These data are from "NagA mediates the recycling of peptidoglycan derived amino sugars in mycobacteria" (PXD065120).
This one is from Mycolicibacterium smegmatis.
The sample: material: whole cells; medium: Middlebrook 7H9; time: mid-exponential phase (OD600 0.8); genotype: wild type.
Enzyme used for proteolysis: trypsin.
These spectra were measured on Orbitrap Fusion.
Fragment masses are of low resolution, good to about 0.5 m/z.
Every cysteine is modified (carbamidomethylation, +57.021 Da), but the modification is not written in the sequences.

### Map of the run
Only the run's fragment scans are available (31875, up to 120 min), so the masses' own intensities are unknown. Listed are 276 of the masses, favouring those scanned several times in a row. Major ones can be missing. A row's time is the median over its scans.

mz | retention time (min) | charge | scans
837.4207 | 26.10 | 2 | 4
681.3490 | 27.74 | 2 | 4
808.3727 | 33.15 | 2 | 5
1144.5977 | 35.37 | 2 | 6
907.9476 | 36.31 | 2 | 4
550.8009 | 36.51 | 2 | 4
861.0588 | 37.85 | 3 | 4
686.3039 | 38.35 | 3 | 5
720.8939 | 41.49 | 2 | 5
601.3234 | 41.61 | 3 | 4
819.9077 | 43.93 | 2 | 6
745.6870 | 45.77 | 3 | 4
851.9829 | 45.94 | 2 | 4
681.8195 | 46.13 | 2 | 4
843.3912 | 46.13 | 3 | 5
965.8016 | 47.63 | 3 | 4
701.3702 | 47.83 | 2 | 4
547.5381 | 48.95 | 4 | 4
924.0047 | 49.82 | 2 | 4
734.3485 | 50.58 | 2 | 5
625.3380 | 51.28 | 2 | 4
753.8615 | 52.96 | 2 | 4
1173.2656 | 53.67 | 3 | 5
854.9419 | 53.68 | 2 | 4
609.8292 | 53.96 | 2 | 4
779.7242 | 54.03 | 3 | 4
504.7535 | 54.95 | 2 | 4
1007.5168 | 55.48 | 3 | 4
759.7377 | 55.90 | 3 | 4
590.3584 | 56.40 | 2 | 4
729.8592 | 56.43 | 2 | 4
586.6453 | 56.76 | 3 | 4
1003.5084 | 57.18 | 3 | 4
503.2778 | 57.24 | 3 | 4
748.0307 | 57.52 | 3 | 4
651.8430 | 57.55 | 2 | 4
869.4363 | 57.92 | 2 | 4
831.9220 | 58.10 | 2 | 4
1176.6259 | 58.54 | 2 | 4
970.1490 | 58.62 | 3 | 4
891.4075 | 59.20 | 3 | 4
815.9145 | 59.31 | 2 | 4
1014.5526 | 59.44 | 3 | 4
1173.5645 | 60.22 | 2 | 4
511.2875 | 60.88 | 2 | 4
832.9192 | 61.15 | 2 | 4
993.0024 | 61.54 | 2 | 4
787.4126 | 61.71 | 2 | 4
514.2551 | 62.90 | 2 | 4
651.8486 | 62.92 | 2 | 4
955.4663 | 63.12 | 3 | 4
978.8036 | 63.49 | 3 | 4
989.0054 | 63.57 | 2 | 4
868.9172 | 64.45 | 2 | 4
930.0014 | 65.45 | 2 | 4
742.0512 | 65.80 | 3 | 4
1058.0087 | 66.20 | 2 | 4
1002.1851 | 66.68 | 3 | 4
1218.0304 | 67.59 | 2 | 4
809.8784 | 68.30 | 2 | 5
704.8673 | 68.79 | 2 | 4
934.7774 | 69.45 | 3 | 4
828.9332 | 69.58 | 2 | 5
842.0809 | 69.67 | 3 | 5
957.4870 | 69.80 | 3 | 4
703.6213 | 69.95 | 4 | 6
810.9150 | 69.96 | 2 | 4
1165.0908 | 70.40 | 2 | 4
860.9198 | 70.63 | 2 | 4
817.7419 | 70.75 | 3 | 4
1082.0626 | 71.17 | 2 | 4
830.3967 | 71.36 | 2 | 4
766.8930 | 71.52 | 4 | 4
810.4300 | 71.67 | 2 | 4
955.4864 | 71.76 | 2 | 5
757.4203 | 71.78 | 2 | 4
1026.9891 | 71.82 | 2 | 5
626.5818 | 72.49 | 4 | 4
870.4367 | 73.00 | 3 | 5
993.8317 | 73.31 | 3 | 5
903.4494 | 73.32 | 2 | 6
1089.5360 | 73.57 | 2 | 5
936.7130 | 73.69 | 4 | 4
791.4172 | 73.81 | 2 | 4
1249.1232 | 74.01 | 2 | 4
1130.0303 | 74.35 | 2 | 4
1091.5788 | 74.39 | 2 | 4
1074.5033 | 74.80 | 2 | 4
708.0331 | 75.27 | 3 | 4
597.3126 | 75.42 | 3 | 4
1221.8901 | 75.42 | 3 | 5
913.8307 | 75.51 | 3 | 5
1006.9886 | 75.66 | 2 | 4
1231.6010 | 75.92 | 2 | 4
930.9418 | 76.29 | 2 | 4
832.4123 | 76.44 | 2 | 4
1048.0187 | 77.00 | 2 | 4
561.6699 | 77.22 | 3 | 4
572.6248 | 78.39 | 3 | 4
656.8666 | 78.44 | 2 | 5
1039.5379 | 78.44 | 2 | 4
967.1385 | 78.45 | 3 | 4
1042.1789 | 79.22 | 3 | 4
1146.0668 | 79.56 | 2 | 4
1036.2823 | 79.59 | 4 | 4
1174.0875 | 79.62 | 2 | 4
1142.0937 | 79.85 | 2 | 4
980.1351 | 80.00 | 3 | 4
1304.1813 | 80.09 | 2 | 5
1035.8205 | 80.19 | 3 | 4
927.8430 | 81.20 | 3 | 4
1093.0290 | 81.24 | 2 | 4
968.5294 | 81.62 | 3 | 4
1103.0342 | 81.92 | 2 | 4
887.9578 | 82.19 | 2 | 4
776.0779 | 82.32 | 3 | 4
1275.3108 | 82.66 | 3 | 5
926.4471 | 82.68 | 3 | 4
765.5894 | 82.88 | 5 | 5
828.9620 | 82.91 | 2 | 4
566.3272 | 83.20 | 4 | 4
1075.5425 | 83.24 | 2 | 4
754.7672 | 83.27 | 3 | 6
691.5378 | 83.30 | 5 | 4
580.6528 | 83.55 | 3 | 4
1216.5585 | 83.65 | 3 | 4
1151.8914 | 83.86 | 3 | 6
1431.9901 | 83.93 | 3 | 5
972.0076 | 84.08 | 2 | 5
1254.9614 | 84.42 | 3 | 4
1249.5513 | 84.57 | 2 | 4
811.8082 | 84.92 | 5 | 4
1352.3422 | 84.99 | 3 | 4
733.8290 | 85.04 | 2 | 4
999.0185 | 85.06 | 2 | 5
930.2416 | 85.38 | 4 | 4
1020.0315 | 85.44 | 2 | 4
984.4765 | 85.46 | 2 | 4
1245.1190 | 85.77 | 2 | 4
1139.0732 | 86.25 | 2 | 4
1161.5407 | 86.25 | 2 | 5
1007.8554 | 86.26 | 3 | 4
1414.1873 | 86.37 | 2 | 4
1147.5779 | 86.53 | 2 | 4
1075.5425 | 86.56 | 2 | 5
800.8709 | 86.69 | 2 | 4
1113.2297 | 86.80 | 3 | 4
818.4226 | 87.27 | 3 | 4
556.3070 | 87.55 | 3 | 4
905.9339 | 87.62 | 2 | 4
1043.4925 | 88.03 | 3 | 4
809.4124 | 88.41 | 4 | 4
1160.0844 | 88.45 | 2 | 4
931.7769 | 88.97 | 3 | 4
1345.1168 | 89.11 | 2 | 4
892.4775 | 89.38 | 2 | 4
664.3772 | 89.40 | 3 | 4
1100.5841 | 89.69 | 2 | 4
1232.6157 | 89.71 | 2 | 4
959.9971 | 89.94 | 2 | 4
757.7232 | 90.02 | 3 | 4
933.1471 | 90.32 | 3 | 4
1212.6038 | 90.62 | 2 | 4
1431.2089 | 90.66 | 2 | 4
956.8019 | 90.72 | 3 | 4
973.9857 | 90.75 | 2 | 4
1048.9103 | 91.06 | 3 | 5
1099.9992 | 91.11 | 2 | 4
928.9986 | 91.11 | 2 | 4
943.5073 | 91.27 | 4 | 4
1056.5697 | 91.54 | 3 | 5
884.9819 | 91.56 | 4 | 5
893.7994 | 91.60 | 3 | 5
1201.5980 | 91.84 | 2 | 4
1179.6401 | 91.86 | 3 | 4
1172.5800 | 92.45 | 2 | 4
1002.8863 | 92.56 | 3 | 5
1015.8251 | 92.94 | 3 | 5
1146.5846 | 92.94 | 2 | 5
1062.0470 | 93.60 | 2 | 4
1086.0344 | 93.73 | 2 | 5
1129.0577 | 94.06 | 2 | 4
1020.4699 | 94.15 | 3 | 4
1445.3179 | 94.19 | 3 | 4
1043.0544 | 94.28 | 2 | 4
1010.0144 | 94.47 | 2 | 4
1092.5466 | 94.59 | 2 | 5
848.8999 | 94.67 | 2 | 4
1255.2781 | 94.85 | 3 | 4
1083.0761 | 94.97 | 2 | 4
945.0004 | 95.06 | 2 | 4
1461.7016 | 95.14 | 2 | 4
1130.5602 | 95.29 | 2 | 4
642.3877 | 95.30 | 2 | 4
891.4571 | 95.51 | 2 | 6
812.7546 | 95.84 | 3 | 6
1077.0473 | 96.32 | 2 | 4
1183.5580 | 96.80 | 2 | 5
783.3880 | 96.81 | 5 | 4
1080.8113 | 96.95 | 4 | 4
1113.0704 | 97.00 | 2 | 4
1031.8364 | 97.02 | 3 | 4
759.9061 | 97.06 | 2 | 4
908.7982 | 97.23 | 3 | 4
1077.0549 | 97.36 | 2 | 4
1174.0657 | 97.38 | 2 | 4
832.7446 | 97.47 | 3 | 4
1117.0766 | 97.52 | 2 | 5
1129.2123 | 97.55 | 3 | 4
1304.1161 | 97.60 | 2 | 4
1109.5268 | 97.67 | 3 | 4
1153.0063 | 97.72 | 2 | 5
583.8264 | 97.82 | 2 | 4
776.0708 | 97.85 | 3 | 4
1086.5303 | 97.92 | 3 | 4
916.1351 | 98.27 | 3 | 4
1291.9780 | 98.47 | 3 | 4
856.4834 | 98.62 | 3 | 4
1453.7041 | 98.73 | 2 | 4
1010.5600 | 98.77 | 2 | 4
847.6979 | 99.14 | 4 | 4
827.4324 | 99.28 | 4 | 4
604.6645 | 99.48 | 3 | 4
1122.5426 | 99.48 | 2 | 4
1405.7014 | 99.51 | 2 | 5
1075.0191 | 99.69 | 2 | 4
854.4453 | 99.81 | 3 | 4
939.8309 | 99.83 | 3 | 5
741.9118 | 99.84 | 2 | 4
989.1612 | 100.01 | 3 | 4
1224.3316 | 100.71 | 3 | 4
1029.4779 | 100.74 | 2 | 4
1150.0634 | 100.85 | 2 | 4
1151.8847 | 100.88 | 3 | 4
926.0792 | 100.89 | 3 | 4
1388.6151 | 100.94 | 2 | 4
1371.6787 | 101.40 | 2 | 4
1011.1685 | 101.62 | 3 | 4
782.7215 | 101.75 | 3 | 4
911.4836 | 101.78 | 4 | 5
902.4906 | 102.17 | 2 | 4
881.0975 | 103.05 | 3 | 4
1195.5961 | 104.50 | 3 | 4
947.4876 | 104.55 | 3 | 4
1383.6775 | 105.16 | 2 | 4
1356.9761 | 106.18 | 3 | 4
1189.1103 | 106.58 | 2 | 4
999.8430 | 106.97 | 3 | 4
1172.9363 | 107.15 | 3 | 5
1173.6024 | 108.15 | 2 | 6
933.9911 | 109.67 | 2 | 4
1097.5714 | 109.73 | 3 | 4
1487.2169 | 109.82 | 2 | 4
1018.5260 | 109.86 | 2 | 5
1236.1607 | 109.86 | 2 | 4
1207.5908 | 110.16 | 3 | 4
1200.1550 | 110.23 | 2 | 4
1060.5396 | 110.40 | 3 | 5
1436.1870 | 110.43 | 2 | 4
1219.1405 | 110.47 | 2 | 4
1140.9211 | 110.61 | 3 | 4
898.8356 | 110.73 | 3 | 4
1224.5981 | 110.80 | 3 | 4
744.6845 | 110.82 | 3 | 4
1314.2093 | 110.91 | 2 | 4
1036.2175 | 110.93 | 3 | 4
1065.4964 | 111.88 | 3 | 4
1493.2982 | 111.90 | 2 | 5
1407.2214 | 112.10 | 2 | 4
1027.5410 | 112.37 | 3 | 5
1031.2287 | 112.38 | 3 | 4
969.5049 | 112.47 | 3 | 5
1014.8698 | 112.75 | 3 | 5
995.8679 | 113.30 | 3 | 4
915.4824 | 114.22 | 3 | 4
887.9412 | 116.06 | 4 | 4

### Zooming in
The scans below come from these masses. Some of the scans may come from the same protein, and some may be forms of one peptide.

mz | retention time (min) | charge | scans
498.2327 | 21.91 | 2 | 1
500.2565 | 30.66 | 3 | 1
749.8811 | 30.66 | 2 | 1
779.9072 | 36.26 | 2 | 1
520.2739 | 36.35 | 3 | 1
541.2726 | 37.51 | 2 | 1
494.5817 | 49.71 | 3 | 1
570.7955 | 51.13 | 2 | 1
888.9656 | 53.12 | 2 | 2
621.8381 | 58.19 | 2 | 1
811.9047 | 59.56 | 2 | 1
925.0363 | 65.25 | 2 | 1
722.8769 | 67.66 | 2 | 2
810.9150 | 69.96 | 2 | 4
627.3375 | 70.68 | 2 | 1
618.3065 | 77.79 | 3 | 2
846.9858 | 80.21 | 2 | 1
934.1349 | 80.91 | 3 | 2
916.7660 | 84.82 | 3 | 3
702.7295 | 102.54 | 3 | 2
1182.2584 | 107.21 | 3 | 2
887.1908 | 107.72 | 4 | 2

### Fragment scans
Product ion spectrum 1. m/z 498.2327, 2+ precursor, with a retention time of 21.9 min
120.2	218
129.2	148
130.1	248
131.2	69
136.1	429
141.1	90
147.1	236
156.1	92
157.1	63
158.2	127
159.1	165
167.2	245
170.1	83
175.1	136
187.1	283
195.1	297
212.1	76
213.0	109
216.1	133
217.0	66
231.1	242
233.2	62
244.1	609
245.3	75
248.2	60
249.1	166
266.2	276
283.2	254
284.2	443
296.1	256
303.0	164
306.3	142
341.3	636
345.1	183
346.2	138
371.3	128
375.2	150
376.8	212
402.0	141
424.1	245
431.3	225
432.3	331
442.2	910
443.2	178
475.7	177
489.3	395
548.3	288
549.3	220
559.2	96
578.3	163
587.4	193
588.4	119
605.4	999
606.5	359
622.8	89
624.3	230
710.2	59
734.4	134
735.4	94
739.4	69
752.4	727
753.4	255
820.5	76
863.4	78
Possible identities:
1. GGEFYTGHK [99%]
Ion assignments:
147.1 → y(1)
284.2 → y(2)
341.3 → y(3)
442.2 → y(4)
605.4 → y(5)
752.4 → y(6)
376.8 → y(6)²⁺
244.1 → b(3)
129.2 → y(1)-H2O
130.1 → y(1)-NH3
266.2 → y(2)-H2O
734.4 → y(6)-H2O
863.4 → y(7)-H2O
216.1 → a(3)
489.3 → parent-H2O²⁺
120.2 → F immonium
136.1 → Y immonium
443.2 → y(4) M+1
606.5 → y(5) M+1
753.4 → y(6) M+1

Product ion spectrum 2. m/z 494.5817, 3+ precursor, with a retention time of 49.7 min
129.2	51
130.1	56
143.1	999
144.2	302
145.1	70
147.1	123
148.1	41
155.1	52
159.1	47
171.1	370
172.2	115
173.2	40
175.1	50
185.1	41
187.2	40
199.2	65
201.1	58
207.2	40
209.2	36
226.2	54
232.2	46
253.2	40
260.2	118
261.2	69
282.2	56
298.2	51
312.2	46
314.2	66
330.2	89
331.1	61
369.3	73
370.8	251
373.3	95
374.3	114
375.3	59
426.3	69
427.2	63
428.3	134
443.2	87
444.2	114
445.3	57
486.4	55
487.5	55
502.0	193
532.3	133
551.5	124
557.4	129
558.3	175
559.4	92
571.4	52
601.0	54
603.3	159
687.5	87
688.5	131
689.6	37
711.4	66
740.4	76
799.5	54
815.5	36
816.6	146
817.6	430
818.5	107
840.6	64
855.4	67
Possible identities:
1. [-17.0265]-QAVVVFDHAYHGR [99%]
Ion assignments:
175.1 → y(1)
232.2 → y(2)
369.3 → y(3)
532.3 → y(4)
603.3 → y(5)
740.4 → y(6)
370.8 → y(6)²⁺
855.4 → y(7)
428.3 → y(7)²⁺
502.0 → y(8)²⁺
551.5 → y(9)²⁺
601.0 → y(10)²⁺
282.2 → b(3)
314.2 → b(6)²⁺
557.4 → b(10)²⁺
155.1 → a(2)

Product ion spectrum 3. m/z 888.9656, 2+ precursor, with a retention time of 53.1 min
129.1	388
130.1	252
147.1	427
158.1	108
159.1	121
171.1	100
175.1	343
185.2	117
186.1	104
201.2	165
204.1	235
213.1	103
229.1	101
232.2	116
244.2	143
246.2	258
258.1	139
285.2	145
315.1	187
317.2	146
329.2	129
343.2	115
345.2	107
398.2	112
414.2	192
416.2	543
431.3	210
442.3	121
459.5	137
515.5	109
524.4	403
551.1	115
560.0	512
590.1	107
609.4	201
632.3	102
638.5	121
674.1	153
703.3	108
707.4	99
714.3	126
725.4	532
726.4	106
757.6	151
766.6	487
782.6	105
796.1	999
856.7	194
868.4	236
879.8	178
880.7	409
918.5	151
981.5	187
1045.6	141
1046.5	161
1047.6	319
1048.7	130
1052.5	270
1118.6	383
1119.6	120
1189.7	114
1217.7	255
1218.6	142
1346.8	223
Possible identities:
1. RTALFNSGAEAVENAVK [99%]
Ion assignments:
147.1 → y(1)
246.2 → y(2)
317.2 → y(3)
431.3 → y(4)
258.1 → b(2)
329.2 → b(3)
442.3 → b(4)
703.3 → b(6)
918.5 → b(9)
1047.6 → b(10)
524.4 → b(10)²⁺
1118.6 → b(11)
560.0 → b(11)²⁺
1217.7 → b(12)
609.4 → b(12)²⁺
1346.8 → b(13)
766.6 → b(15)²⁺
129.1 → a(1)
1189.7 → a(12)
414.2 → y(4)-NH3 or a(4)
1048.7 → b(10) M+1
1119.6 → b(11) M+1
1218.6 → b(12) M+1

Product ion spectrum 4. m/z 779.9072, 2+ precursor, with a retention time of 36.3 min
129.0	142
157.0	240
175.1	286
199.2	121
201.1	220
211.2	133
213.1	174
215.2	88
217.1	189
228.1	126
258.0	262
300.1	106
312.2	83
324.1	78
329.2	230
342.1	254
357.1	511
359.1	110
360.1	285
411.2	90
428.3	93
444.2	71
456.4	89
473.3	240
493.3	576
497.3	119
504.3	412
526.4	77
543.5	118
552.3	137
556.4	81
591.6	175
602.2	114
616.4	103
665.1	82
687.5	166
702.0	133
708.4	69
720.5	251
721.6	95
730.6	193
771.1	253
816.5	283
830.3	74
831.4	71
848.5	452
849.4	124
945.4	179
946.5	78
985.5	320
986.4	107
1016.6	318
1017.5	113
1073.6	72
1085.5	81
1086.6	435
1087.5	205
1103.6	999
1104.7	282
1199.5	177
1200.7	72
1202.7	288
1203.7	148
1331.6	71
Possible identities:
1. VGAEVSAEEAKELAR [99%]
Ion assignments:
175.1 → y(1)
359.1 → y(3)
616.4 → y(5)
687.5 → y(6)
816.5 → y(7)
945.4 → y(8)
473.3 → y(8)²⁺
1016.6 → y(9)
1103.6 → y(10)
552.3 → y(10)²⁺
1202.7 → y(11)
602.2 → y(11)²⁺
1331.6 → y(12)
702.0 → y(13)²⁺
730.6 → y(14)²⁺
157.0 → b(2)
228.1 → b(3)
357.1 → b(4)
456.4 → b(5)
1085.5 → y(10)-H2O
1086.6 → y(10)-NH3
129.0 → a(2)
329.2 → a(4)
428.3 → a(5)
543.5 → b(6) or y(10)-H2O²⁺
771.1 → parent-H2O²⁺
946.5 → y(8) M+1
1017.5 → y(9) M+1
1087.5 → y(10)-NH3 M+1
1104.7 → y(10) M+1
1203.7 → y(11) M+1

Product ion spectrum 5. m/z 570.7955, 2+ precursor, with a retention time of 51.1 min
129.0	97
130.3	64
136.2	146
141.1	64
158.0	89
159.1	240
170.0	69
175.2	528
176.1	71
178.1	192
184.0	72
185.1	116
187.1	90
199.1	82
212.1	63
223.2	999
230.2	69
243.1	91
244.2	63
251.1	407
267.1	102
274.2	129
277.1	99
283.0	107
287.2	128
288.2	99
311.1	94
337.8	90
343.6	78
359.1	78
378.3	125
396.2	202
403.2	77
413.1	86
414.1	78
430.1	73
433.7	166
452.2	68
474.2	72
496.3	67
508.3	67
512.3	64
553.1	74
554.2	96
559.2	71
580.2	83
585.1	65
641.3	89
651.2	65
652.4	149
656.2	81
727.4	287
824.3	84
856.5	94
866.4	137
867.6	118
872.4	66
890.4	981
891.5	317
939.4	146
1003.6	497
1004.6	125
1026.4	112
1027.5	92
Possible identities:
1. HLYFYLER [99%]
Ion assignments:
175.2 → y(1)
580.2 → y(4)
727.4 → y(5)
890.4 → y(6)
1003.6 → y(7)
251.1 → b(2)
158.0 → y(1)-NH3
287.2 → y(2)-NH3
872.4 → y(6)-H2O
396.2 → b(3)-H2O
223.2 → a(2)
136.2 → Y immonium
891.5 → y(6) M+1
1004.6 → y(7) M+1

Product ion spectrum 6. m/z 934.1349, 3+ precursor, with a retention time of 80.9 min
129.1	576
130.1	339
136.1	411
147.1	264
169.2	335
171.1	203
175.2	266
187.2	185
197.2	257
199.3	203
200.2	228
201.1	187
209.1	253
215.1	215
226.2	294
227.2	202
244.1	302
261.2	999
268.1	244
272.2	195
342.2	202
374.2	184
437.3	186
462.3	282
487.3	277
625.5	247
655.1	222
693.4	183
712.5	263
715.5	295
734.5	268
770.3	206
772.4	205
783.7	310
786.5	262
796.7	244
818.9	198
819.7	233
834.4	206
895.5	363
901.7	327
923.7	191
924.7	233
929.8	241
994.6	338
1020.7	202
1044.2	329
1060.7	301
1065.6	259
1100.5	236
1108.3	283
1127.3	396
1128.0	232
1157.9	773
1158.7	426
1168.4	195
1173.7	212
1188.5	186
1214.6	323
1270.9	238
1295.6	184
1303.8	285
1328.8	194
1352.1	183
Possible identities:
1. VPTSYPFRDGETDGAAAAAHALDLINK [90%]
Ion assignments:
147.1 → y(1)
261.2 → y(2)
374.2 → y(3)
487.3 → y(4)
715.5 → y(6)
786.5 → y(7)
923.7 → y(8)
462.3 → y(8)²⁺
994.6 → y(9)
1065.6 → y(10)
1127.3 → y(22)²⁺
197.2 → b(2)
625.5 → b(11)²⁺
1157.9 → b(23)²⁺
1270.9 → b(25)²⁺
129.1 → y(1)-H2O
169.2 → a(2)
244.1 → y(2)-NH3 or y(4)²⁺
136.1 → Y immonium

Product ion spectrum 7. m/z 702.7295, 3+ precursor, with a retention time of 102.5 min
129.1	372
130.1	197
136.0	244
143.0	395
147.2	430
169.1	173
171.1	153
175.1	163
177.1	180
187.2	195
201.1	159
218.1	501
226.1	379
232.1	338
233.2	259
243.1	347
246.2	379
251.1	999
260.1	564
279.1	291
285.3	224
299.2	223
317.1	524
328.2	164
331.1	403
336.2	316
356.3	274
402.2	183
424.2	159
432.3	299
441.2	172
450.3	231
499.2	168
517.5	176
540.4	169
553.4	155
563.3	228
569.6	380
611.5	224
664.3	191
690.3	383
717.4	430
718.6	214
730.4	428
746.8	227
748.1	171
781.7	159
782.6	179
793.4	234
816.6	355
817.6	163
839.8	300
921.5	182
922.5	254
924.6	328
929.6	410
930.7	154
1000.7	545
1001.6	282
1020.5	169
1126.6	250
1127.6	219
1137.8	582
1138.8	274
Possible identities:
1. VCGLNALAAVHALVGIDSVVK [99%]
Ion assignments:
147.2 → y(1)
246.2 → y(2)
432.3 → y(4)
717.4 → y(7)
816.6 → y(8)
929.6 → y(9)
1000.7 → y(10)
1137.8 → y(11)
569.6 → y(11)²⁺
690.3 → y(14)²⁺
746.8 → y(15)²⁺
260.1 → b(2)
317.1 → b(3)
129.1 → y(1)-H2O
299.2 → b(3)-H2O
232.1 → a(2)
718.6 → y(7) M+1
817.6 → y(8) M+1
930.7 → y(9) M+1
1001.6 → y(10) M+1
1138.8 → y(11) M+1

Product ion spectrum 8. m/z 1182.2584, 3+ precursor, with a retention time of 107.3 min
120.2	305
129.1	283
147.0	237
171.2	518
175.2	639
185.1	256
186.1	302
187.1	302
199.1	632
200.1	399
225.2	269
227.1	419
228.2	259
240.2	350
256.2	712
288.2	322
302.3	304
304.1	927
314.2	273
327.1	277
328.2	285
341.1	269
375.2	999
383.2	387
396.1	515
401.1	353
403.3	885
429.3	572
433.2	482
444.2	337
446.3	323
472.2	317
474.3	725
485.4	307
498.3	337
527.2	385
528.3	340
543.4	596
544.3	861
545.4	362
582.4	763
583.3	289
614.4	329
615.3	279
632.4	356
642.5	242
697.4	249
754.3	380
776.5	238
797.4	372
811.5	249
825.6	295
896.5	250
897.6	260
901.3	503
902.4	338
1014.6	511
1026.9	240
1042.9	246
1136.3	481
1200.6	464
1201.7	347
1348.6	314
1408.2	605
Possible identities:
1. VVGFVASAPGFGGQPGVVNGASELFGEIFGDAGAHAR [90%]
Ion assignments:
175.2 → y(1)
383.2 → y(3)
582.4 → y(6)
697.4 → y(7)
754.3 → y(8)
901.3 → y(9)
1014.6 → y(10)
1200.6 → y(12)
1136.3 → y(23)²⁺
199.1 → b(2)
256.2 → b(3)
403.3 → b(4)
642.5 → b(7)-H2O
811.5 → b(9)-NH3
171.2 → a(2)
120.2 → F immonium
583.3 → y(6) M+1
902.4 → y(9) M+1

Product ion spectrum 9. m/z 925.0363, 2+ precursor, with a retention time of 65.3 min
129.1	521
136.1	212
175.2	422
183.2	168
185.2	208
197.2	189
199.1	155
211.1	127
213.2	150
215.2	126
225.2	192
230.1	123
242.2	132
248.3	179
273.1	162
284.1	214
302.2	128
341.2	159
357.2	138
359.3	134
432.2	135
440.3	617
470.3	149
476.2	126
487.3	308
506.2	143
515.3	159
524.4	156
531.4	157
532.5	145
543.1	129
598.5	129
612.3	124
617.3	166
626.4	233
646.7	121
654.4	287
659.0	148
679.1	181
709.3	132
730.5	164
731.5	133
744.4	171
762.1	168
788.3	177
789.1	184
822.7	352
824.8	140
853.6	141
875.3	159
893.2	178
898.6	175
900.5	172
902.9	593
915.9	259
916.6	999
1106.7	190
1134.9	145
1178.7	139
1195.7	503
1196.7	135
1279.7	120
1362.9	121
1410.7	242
Possible identities:
1. RLVTAIPGPISQELQAR [90%]
Ion assignments:
175.2 → y(1)
487.3 → y(4)
744.4 → y(6)
1195.7 → y(11)
470.3 → b(4)
654.4 → b(6)
1362.9 → b(13)
357.2 → y(3)-NH3
1178.7 → y(11)-NH3
524.4 → b(5)-NH3
129.1 → a(1)
242.2 → a(2)
341.2 → a(3)
626.4 → a(6)
915.9 → parent-H2O²⁺
1196.7 → y(11) M+1

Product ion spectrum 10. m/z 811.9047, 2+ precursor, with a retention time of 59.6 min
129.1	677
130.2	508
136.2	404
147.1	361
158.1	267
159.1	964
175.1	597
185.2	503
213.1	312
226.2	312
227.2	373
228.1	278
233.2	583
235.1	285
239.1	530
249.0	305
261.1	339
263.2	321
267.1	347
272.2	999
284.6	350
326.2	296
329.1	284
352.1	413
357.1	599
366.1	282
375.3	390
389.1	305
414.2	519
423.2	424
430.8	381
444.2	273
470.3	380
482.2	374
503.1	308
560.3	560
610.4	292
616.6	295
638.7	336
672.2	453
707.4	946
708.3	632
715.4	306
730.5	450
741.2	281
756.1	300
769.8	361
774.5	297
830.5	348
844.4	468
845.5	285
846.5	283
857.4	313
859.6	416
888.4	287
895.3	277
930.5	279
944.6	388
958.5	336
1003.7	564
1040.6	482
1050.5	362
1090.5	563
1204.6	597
Possible identities:
1. SALFNSGSEAVENAVK [99%]
Ion assignments:
147.1 → y(1)
560.3 → y(5)
730.5 → y(7)
859.6 → y(8)
1003.7 → y(10)
1090.5 → y(11)
1204.6 → y(12)
159.1 → b(2)
272.2 → b(3)
129.1 → y(1)-H2O

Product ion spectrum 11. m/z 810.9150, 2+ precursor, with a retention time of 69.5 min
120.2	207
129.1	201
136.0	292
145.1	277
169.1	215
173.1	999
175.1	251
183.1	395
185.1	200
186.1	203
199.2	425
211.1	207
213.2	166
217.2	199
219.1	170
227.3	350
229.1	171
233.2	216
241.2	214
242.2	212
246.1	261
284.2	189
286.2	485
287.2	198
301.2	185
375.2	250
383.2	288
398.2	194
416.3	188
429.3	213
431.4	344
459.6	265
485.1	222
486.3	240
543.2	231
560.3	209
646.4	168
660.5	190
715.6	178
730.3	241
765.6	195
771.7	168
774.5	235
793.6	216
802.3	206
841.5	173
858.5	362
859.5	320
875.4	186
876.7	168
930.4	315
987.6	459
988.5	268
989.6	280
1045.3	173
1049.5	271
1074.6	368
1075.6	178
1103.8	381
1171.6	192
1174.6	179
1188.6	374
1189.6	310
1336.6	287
Relative to scan 3, this peptide measures about 156.10 Da lighter. Shared peaks include scan 3's y(2) and y(4). Shifted by that mass: that scan's b(3) to 173.1 (b(2) here), b(4) to 286.2 (b(3) here).
Possible identities:
1. TALFNSGAEAVENAVK [99%]
Ion assignments:
246.1 → y(2)
431.4 → y(4)
560.3 → y(5)
730.3 → y(7)
859.5 → y(8)
930.4 → y(9)
987.6 → y(10)
1074.6 → y(11)
1188.6 → y(12)
173.1 → b(2)
286.2 → b(3)
129.1 → y(1)-H2O
229.1 → y(2)-NH3
543.2 → y(5)-NH3
841.5 → y(8)-H2O
1171.6 → y(12)-NH3
145.1 → a(2)
120.2 → F immonium
988.5 → y(10) M+1
1075.6 → y(11) M+1
1189.6 → y(12) M+1

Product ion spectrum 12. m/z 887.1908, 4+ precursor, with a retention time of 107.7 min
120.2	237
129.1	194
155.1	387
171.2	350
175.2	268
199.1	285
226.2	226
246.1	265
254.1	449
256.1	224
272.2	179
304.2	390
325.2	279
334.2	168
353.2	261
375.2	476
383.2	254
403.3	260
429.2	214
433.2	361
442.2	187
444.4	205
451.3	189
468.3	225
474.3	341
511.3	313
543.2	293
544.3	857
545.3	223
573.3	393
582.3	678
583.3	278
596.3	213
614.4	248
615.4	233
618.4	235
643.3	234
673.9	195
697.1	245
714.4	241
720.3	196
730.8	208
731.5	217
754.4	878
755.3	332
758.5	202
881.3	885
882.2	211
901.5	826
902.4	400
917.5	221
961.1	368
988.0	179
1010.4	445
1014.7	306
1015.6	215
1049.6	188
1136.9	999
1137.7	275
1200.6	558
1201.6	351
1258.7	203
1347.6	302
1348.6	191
Relative to scan 8, the neutral mass is about 0.98 Da heavier. Shared peaks include that scan's b(4), y(1), y(3), y(6), y(8), y(9), y(10) and y(12).
Possible identities:
1. VVGFVASAPGFGGQPGVVN[+0.9840]GASELFGEIFGDAGAHAR [85%]
Ion assignments:
175.2 → y(1)
246.1 → y(2)
383.2 → y(3)
511.3 → y(5)
582.3 → y(6)
754.4 → y(8)
901.5 → y(9)
451.3 → y(9)²⁺
1014.7 → y(10)
1200.6 → y(12)
1347.6 → y(13)
730.8 → y(14)²⁺
1010.4 → y(20)²⁺
673.9 → y(20)³⁺
1136.9 → y(23)²⁺
199.1 → b(2)
256.1 → b(3)
403.3 → b(4)
573.3 → b(6)
731.5 → b(8)
171.2 → a(2)
120.2 → F immonium
583.3 → y(6) M+1
755.3 → y(8) M+1
902.4 → y(9) M+1
1015.6 → y(10) M+1
1201.6 → y(12) M+1
1348.6 → y(13) M+1

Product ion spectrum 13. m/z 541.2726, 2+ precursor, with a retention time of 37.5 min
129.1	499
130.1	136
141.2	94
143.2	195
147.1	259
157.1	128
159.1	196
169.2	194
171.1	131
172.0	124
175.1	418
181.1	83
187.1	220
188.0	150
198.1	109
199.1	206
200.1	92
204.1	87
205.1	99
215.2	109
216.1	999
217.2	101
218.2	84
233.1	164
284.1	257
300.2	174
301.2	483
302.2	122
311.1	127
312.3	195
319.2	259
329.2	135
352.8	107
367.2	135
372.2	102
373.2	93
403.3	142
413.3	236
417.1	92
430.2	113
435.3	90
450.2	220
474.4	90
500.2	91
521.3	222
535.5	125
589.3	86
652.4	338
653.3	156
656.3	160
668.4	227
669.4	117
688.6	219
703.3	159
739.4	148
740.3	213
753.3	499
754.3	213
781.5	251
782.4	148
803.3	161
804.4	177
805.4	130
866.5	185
Possible identities:
1. TNLTMAMTAK [99%]
Ion assignments:
147.1 → y(1)
218.2 → y(2)
319.2 → y(3)
450.2 → y(4)
521.3 → y(5)
652.4 → y(6)
753.3 → y(7)
866.5 → y(8)
216.1 → b(2)
329.2 → b(3)
430.2 → b(4)
129.1 → y(1)-H2O
198.1 → b(2)-H2O
199.1 → b(2)-NH3
311.1 → b(3)-H2O
413.3 → b(4)-NH3
301.2 → a(3)
653.3 → y(6) M+1
754.3 → y(7) M+1

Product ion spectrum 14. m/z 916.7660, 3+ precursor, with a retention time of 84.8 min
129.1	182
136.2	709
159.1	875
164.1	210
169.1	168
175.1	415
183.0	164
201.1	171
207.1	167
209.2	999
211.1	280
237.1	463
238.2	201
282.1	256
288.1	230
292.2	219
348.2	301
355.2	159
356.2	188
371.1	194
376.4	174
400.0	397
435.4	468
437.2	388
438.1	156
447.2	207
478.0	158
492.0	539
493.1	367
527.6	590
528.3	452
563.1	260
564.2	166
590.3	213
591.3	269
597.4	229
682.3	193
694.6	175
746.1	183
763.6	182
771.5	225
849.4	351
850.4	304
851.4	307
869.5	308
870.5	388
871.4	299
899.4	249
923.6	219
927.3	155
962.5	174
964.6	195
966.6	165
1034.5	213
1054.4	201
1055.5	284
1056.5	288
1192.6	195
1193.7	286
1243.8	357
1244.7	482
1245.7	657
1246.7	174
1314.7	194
Possible identities:
1. HVEAIDAYWVTAAEHGMNASTFTAR [40%]
Ion assignments:
175.1 → y(1)
682.3 → y(6)
1055.5 → y(10)
528.3 → y(10)²⁺
1192.6 → y(11)
771.5 → y(21)³⁺
237.1 → b(2)
437.2 → b(4)
899.4 → b(8)
348.2 → b(3)-H2O
209.2 → a(2)
136.2 → Y immonium
159.1 → W immonium
438.1 → b(4) M+1

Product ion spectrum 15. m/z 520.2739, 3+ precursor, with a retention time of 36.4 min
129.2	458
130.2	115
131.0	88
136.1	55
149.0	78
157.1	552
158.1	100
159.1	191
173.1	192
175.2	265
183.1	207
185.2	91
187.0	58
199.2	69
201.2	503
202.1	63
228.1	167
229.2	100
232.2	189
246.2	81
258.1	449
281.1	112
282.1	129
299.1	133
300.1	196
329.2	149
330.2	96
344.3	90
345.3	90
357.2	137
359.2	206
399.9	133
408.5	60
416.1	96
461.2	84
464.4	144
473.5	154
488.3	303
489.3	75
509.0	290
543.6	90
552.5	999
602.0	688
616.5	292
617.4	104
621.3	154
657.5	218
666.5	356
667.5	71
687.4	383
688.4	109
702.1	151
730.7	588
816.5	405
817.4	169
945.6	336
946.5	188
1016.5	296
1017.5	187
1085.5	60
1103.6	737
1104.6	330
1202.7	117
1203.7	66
Same neutral mass as scan 4, at another charge and at about the same time. Recurring here: that scan's y(8)²⁺, y(9), y(10), y(10)²⁺, y(11), y(11)²⁺, y(13)²⁺ and y(14)²⁺.
Possible identities:
1. VGAEVSAEEAKELAR [99%]
Ion assignments:
175.2 → y(1)
246.2 → y(2)
359.2 → y(3)
488.3 → y(4)
616.5 → y(5)
687.4 → y(6)
344.3 → y(6)²⁺
816.5 → y(7)
945.6 → y(8)
473.5 → y(8)²⁺
1016.5 → y(9)
509.0 → y(9)²⁺
1103.6 → y(10)
552.5 → y(10)²⁺
1202.7 → y(11)
602.0 → y(11)²⁺
666.5 → y(12)²⁺
702.1 → y(13)²⁺
730.7 → y(14)²⁺
157.1 → b(2)
228.1 → b(3)
357.2 → b(4)
399.9 → y(7)-H2O²⁺
464.4 → y(8)-H2O²⁺
1085.5 → y(10)-H2O
129.2 → a(2)
329.2 → a(4)
657.5 → b(13)²⁺ or y(12)-H2O²⁺
489.3 → y(4) M+1
617.4 → y(5) M+1
688.4 → y(6) M+1
817.4 → y(7) M+1
946.5 → y(8) M+1
1017.5 → y(9) M+1
1104.6 → y(10) M+1
1203.7 → y(11) M+1

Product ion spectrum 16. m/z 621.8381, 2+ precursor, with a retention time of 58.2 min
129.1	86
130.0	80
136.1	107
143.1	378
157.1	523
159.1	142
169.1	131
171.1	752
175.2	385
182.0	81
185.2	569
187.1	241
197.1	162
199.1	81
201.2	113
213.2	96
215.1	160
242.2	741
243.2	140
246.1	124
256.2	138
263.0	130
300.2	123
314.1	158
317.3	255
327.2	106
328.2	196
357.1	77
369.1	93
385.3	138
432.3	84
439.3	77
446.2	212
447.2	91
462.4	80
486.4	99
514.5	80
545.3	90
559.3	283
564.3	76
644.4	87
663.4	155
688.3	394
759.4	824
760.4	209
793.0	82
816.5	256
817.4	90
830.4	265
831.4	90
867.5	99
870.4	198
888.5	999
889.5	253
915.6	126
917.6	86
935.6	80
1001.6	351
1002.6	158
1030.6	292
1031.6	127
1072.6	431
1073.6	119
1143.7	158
Possible identities:
1. VAALEAELEAAR [99%]
Ion assignments:
175.2 → y(1)
246.1 → y(2)
317.3 → y(3)
446.2 → y(4)
559.3 → y(5)
688.3 → y(6)
759.4 → y(7)
888.5 → y(8)
1001.6 → y(9)
1072.6 → y(10)
1143.7 → y(11)
171.1 → b(2)
242.2 → b(3)
157.1 → y(1)-H2O
300.2 → y(3)-NH3
870.4 → y(8)-H2O
143.1 → a(2)
327.2 → a(4)
760.4 → y(7) M+1
889.5 → y(8) M+1
1002.6 → y(9) M+1
1073.6 → y(10) M+1

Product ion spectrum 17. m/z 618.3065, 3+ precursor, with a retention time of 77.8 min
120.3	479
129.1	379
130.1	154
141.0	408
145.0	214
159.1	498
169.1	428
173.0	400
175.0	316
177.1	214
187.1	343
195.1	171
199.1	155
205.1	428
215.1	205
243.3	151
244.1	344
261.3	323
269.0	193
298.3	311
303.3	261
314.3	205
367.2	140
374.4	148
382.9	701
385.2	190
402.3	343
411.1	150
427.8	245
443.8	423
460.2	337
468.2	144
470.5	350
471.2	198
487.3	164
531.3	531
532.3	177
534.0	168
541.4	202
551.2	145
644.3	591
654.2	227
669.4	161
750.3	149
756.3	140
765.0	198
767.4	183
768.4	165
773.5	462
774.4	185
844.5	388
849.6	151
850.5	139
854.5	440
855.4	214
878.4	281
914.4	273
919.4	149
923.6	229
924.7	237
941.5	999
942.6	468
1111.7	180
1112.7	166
Relative to scan 6, this peptide measures about 947.49 Da lighter. Shared peaks include that scan's y(2), y(3), y(4) and y(8).
Possible identities:
1. DGETDGAAAAAHALDLINK [90%]
Ion assignments:
261.3 → y(2)
374.4 → y(3)
487.3 → y(4)
923.6 → y(8)
173.0 → b(2)
129.1 → y(1)-H2O
385.2 → b(4)-H2O
145.0 → a(2)
244.1 → y(4)²⁺ or y(2)-NH3

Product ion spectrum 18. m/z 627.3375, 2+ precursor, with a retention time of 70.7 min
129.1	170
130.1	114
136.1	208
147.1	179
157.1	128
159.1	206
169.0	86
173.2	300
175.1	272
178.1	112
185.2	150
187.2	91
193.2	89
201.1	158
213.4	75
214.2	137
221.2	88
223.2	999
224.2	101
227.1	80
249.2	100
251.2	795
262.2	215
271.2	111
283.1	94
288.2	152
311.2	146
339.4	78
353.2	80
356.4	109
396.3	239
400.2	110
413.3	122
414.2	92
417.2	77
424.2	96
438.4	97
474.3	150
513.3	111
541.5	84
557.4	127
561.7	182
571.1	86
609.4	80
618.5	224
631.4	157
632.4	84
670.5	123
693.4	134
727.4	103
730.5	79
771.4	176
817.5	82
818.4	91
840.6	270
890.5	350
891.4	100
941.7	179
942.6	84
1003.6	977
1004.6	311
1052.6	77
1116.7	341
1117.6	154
Relative to scan 5, this peptide measures about 113.08 Da heavier. Shared peaks include scan 5's b(2). Shifted by that mass: that scan's y(1) to 288.2 (y(2) here), y(4) to 693.4 (y(5) here), y(5) to 840.6 (y(6) here), y(6) to 1003.6 (y(7) here), y(7) to 1116.7 (y(8) here).
Possible identities:
1. HLYFYLERI [99%]
Ion assignments:
288.2 → y(2)
417.2 → y(3)
693.4 → y(5)
840.6 → y(6)
1003.6 → y(7)
1116.7 → y(8)
251.2 → b(2)
271.2 → y(2)-NH3
400.2 → y(3)-NH3
513.3 → y(4)-NH3
396.3 → b(3)-H2O
223.2 → a(2)
618.5 → parent-H2O²⁺
136.1 → Y immonium
1004.6 → y(7) M+1
1117.6 → y(8) M+1

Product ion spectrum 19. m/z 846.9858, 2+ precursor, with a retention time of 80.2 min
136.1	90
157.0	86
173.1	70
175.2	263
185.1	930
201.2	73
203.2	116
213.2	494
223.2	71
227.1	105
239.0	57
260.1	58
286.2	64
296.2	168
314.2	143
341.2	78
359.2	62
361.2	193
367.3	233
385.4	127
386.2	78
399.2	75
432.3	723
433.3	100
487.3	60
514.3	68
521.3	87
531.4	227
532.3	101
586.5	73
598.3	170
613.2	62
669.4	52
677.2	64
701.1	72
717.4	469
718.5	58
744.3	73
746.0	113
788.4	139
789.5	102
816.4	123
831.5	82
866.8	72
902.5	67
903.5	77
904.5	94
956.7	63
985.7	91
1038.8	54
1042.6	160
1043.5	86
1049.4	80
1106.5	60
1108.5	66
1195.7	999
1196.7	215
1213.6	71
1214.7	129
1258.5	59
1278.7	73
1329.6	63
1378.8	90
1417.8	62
Relative to scan 9, this peptide measures about 156.10 Da lighter. The peaks in common include scan 9's y(1), y(4) and y(11). Shifted by that mass: scan 9's b(4) to 314.2 (b(3) here).
Possible identities:
1. LVTAIPGPISQELQAR [99%]
Ion assignments:
175.2 → y(1)
487.3 → y(4)
831.5 → y(7)
521.3 → y(9)²⁺
1195.7 → y(11)
213.2 → b(2)
314.2 → b(3)
385.4 → b(4)
296.2 → b(3)-H2O
367.3 → b(4)-H2O
185.1 → a(2)
286.2 → a(3)
598.3 → y(11)²⁺ or y(5)-H2O
1196.7 → y(11) M+1

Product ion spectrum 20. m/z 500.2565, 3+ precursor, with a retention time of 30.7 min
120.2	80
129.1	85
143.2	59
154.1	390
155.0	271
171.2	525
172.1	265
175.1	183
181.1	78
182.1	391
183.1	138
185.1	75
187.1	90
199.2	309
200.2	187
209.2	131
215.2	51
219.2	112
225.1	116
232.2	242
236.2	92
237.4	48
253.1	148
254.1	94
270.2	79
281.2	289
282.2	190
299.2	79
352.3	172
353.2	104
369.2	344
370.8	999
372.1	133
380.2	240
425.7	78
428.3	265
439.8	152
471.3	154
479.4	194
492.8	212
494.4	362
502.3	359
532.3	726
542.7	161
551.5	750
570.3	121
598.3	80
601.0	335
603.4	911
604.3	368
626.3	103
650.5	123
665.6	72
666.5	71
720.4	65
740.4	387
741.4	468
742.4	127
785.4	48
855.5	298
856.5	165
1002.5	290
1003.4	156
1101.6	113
Compared with scan 2, the neutral mass is about 17.02 Da heavier. The peaks in common include scan 2's y(4), y(5), y(6), y(6)²⁺, y(7), y(7)²⁺, y(9)²⁺ and y(10)²⁺. Moved by the same mass: scan 2's b(3) to 299.2.
Possible identities:
1. QAVVVFDHAYHGR [99%]
Ion assignments:
175.1 → y(1)
232.2 → y(2)
369.2 → y(3)
185.1 → y(3)²⁺
532.3 → y(4)
603.4 → y(5)
740.4 → y(6)
370.8 → y(6)²⁺
855.5 → y(7)
428.3 → y(7)²⁺
1002.5 → y(8)
1101.6 → y(9)
551.5 → y(9)²⁺
601.0 → y(10)²⁺
650.5 → y(11)²⁺
299.2 → b(3)
215.2 → y(2)-NH3
352.3 → y(3)-NH3
492.8 → y(8)-H2O²⁺
182.1 → b(2)-H2O
281.2 → b(3)-H2O
479.4 → b(5)-H2O
741.4 → b(7)-H2O
439.8 → b(8)-H2O²⁺
380.2 → b(4)-H2O or b(7)²⁺
494.4 → parent-H2O³⁺
120.2 → F immonium
604.3 → y(5) M+1
742.4 → b(7)-H2O M+1
856.5 → y(7) M+1
1003.4 → y(8) M+1

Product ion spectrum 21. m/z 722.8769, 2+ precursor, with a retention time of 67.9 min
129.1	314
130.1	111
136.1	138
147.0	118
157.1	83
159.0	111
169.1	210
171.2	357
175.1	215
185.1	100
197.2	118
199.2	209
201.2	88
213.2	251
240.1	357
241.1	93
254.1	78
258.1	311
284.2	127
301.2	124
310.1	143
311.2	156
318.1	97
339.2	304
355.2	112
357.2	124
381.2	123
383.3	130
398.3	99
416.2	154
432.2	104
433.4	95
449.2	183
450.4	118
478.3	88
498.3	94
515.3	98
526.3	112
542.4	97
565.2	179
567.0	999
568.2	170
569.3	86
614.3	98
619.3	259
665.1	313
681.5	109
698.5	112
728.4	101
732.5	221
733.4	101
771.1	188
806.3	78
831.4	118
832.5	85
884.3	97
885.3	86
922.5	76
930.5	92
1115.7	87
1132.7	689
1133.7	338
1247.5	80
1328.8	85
Possible identities:
1. VVDDNAVIGIMNGK [99%]
Ion assignments:
147.0 → y(1)
318.1 → y(3)
449.2 → y(4)
619.3 → y(6)
732.5 → y(7)
831.4 → y(8)
416.2 → y(8)²⁺
199.2 → b(2)
614.3 → b(6)
129.1 → y(1)-H2O
301.2 → y(3)-NH3
432.2 → y(4)-NH3
526.3 → b(5)-NH3
171.2 → a(2)
515.3 → a(5)
733.4 → y(7) M+1

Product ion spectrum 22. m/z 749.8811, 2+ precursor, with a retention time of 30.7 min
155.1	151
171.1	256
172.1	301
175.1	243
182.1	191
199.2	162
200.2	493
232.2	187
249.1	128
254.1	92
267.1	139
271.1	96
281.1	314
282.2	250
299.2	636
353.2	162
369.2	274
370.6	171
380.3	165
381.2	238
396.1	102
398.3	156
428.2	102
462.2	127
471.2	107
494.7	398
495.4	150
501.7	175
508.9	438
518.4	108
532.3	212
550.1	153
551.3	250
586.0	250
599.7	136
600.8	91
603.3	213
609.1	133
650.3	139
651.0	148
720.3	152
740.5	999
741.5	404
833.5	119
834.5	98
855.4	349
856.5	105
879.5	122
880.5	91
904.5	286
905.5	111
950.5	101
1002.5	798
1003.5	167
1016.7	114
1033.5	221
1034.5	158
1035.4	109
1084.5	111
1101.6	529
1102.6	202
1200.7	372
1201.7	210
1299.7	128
The same neutral mass as scan 20, in a different charge state and at about the same time. The peaks in common include that scan's y(4), y(5), y(6), y(7), y(7)²⁺, y(8), y(9) and y(9)²⁺.
Possible identities:
1. QAVVVFDHAYHGR [99%]
Ion assignments:
175.1 → y(1)
232.2 → y(2)
369.2 → y(3)
532.3 → y(4)
603.3 → y(5)
740.5 → y(6)
855.4 → y(7)
428.2 → y(7)²⁺
1002.5 → y(8)
501.7 → y(8)²⁺
1101.6 → y(9)
551.3 → y(9)²⁺
1200.7 → y(10)
1299.7 → y(11)
200.2 → b(2)
299.2 → b(3)
398.3 → b(4)
1084.5 → y(9)-NH3
182.1 → b(2)-H2O
281.1 → b(3)-H2O
380.3 → b(4)-H2O
381.2 → b(4)-NH3
879.5 → b(8)-NH3
950.5 → b(9)-NH3
172.1 → a(2)
271.1 → a(3)
741.5 → y(6) M+1
856.5 → y(7) M+1
1003.5 → y(8) M+1
1102.6 → y(9) M+1
1201.7 → y(10) M+1

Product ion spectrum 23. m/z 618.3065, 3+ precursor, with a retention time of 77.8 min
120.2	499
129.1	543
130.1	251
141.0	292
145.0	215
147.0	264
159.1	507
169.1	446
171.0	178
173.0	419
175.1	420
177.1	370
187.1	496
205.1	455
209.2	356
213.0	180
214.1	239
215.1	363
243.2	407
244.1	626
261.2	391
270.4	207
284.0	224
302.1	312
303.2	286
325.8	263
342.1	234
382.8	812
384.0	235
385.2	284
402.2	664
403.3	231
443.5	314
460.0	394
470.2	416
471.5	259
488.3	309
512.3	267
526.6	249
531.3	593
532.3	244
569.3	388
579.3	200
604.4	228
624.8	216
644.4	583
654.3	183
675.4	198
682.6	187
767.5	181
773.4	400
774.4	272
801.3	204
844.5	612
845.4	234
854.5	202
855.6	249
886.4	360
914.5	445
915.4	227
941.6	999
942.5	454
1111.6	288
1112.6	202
Possible identities:
1. DGETDGAAAAAHALDLINK [99%]
Ion assignments:
147.0 → y(1)
261.2 → y(2)
569.3 → y(11)²⁺
604.4 → y(12)²⁺
173.0 → b(2)
302.1 → b(3)
129.1 → y(1)-H2O
243.2 → y(2)-H2O
767.5 → y(16)-H2O²⁺
284.0 → b(3)-H2O
385.2 → b(4)-H2O
145.0 → a(2)

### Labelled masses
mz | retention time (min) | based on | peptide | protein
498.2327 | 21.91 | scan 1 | GGEFYTGHK | DUF4334 domain-containing protein (A0R5X9)
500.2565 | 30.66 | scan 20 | QAVVVFDHAYHGR | gabT
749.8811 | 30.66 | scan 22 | QAVVVFDHAYHGR | gabT
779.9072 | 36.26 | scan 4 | VGAEVSAEEAKELAR | Endoribonuclease L-PSP family (I7FUB6)
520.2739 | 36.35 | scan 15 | VGAEVSAEEAKELAR | Endoribonuclease L-PSP family (I7FUB6)
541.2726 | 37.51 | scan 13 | TNLTMAMTAK | gabT
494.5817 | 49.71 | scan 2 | [-17.0265]-QAVVVFDHAYHGR | gabT
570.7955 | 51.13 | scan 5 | HLYFYLER | DUF4334 domain-containing protein (A0R5X9)
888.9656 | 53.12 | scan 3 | RTALFNSGAEAVENAVK | gabT
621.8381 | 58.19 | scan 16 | VAALEAELEAAR | Mucin (I7GC30)
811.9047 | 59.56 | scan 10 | SALFNSGSEAVENAVK | a variant or close relative of gabT
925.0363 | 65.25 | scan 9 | RLVTAIPGPISQELQAR | gabT
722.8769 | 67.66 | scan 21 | VVDDNAVIGIMNGK | DUF4334 domain-containing protein (A0R5X9)
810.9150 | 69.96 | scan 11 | TALFNSGAEAVENAVK | gabT
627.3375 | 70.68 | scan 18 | HLYFYLERI | DUF4334 domain-containing protein (A0R5X9)
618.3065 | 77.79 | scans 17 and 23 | DGETDGAAAAAHALDLINK | gabT
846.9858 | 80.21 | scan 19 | LVTAIPGPISQELQAR | gabT
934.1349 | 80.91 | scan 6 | VPTSYPFRDGETDGAAAAAHALDLINK | gabT
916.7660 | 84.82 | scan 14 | HVEAIDAYWVTAAEHGMNASTFTAR (only a guess) | citrate synthase (unknown stereospecificity) (A0R421), if the peptide is right
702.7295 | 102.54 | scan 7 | VCGLNALAAVHALVGIDSVVK | Endoribonuclease L-PSP family (I7FUB6)
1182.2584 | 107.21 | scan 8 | VVGFVASAPGFGGQPGVVNGASELFGEIFGDAGAHAR | Endoribonuclease L-PSP family (I7FUB6)
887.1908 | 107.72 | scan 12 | VVGFVASAPGFGGQPGVVN[+0.9840]GASELFGEIFGDAGAHAR | Endoribonuclease L-PSP family (I7FUB6)

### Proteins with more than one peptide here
- Scans 1, 5, 18 and 21: 4 peptides of DUF4334 domain-containing protein (MSMEG_6352, A0R5X9). These scans cover residues 44-52, 124-137 and 149-157 of its 157 residues.
- Scans 2, 3, 6, 9, 10, 11, 13, 17, 19, 20, 22 and 23: 9 peptides of 4-aminobutyrate aminotransferase (gabT, I7FWM6) or of its close relatives.
- Scans 4, 7, 8, 12 and 15: 3 peptides of Endoribonuclease L-PSP family (MSMEI_6031, I7FUB6). These scans cover residues 56-91 and 95-131 of its 158 residues.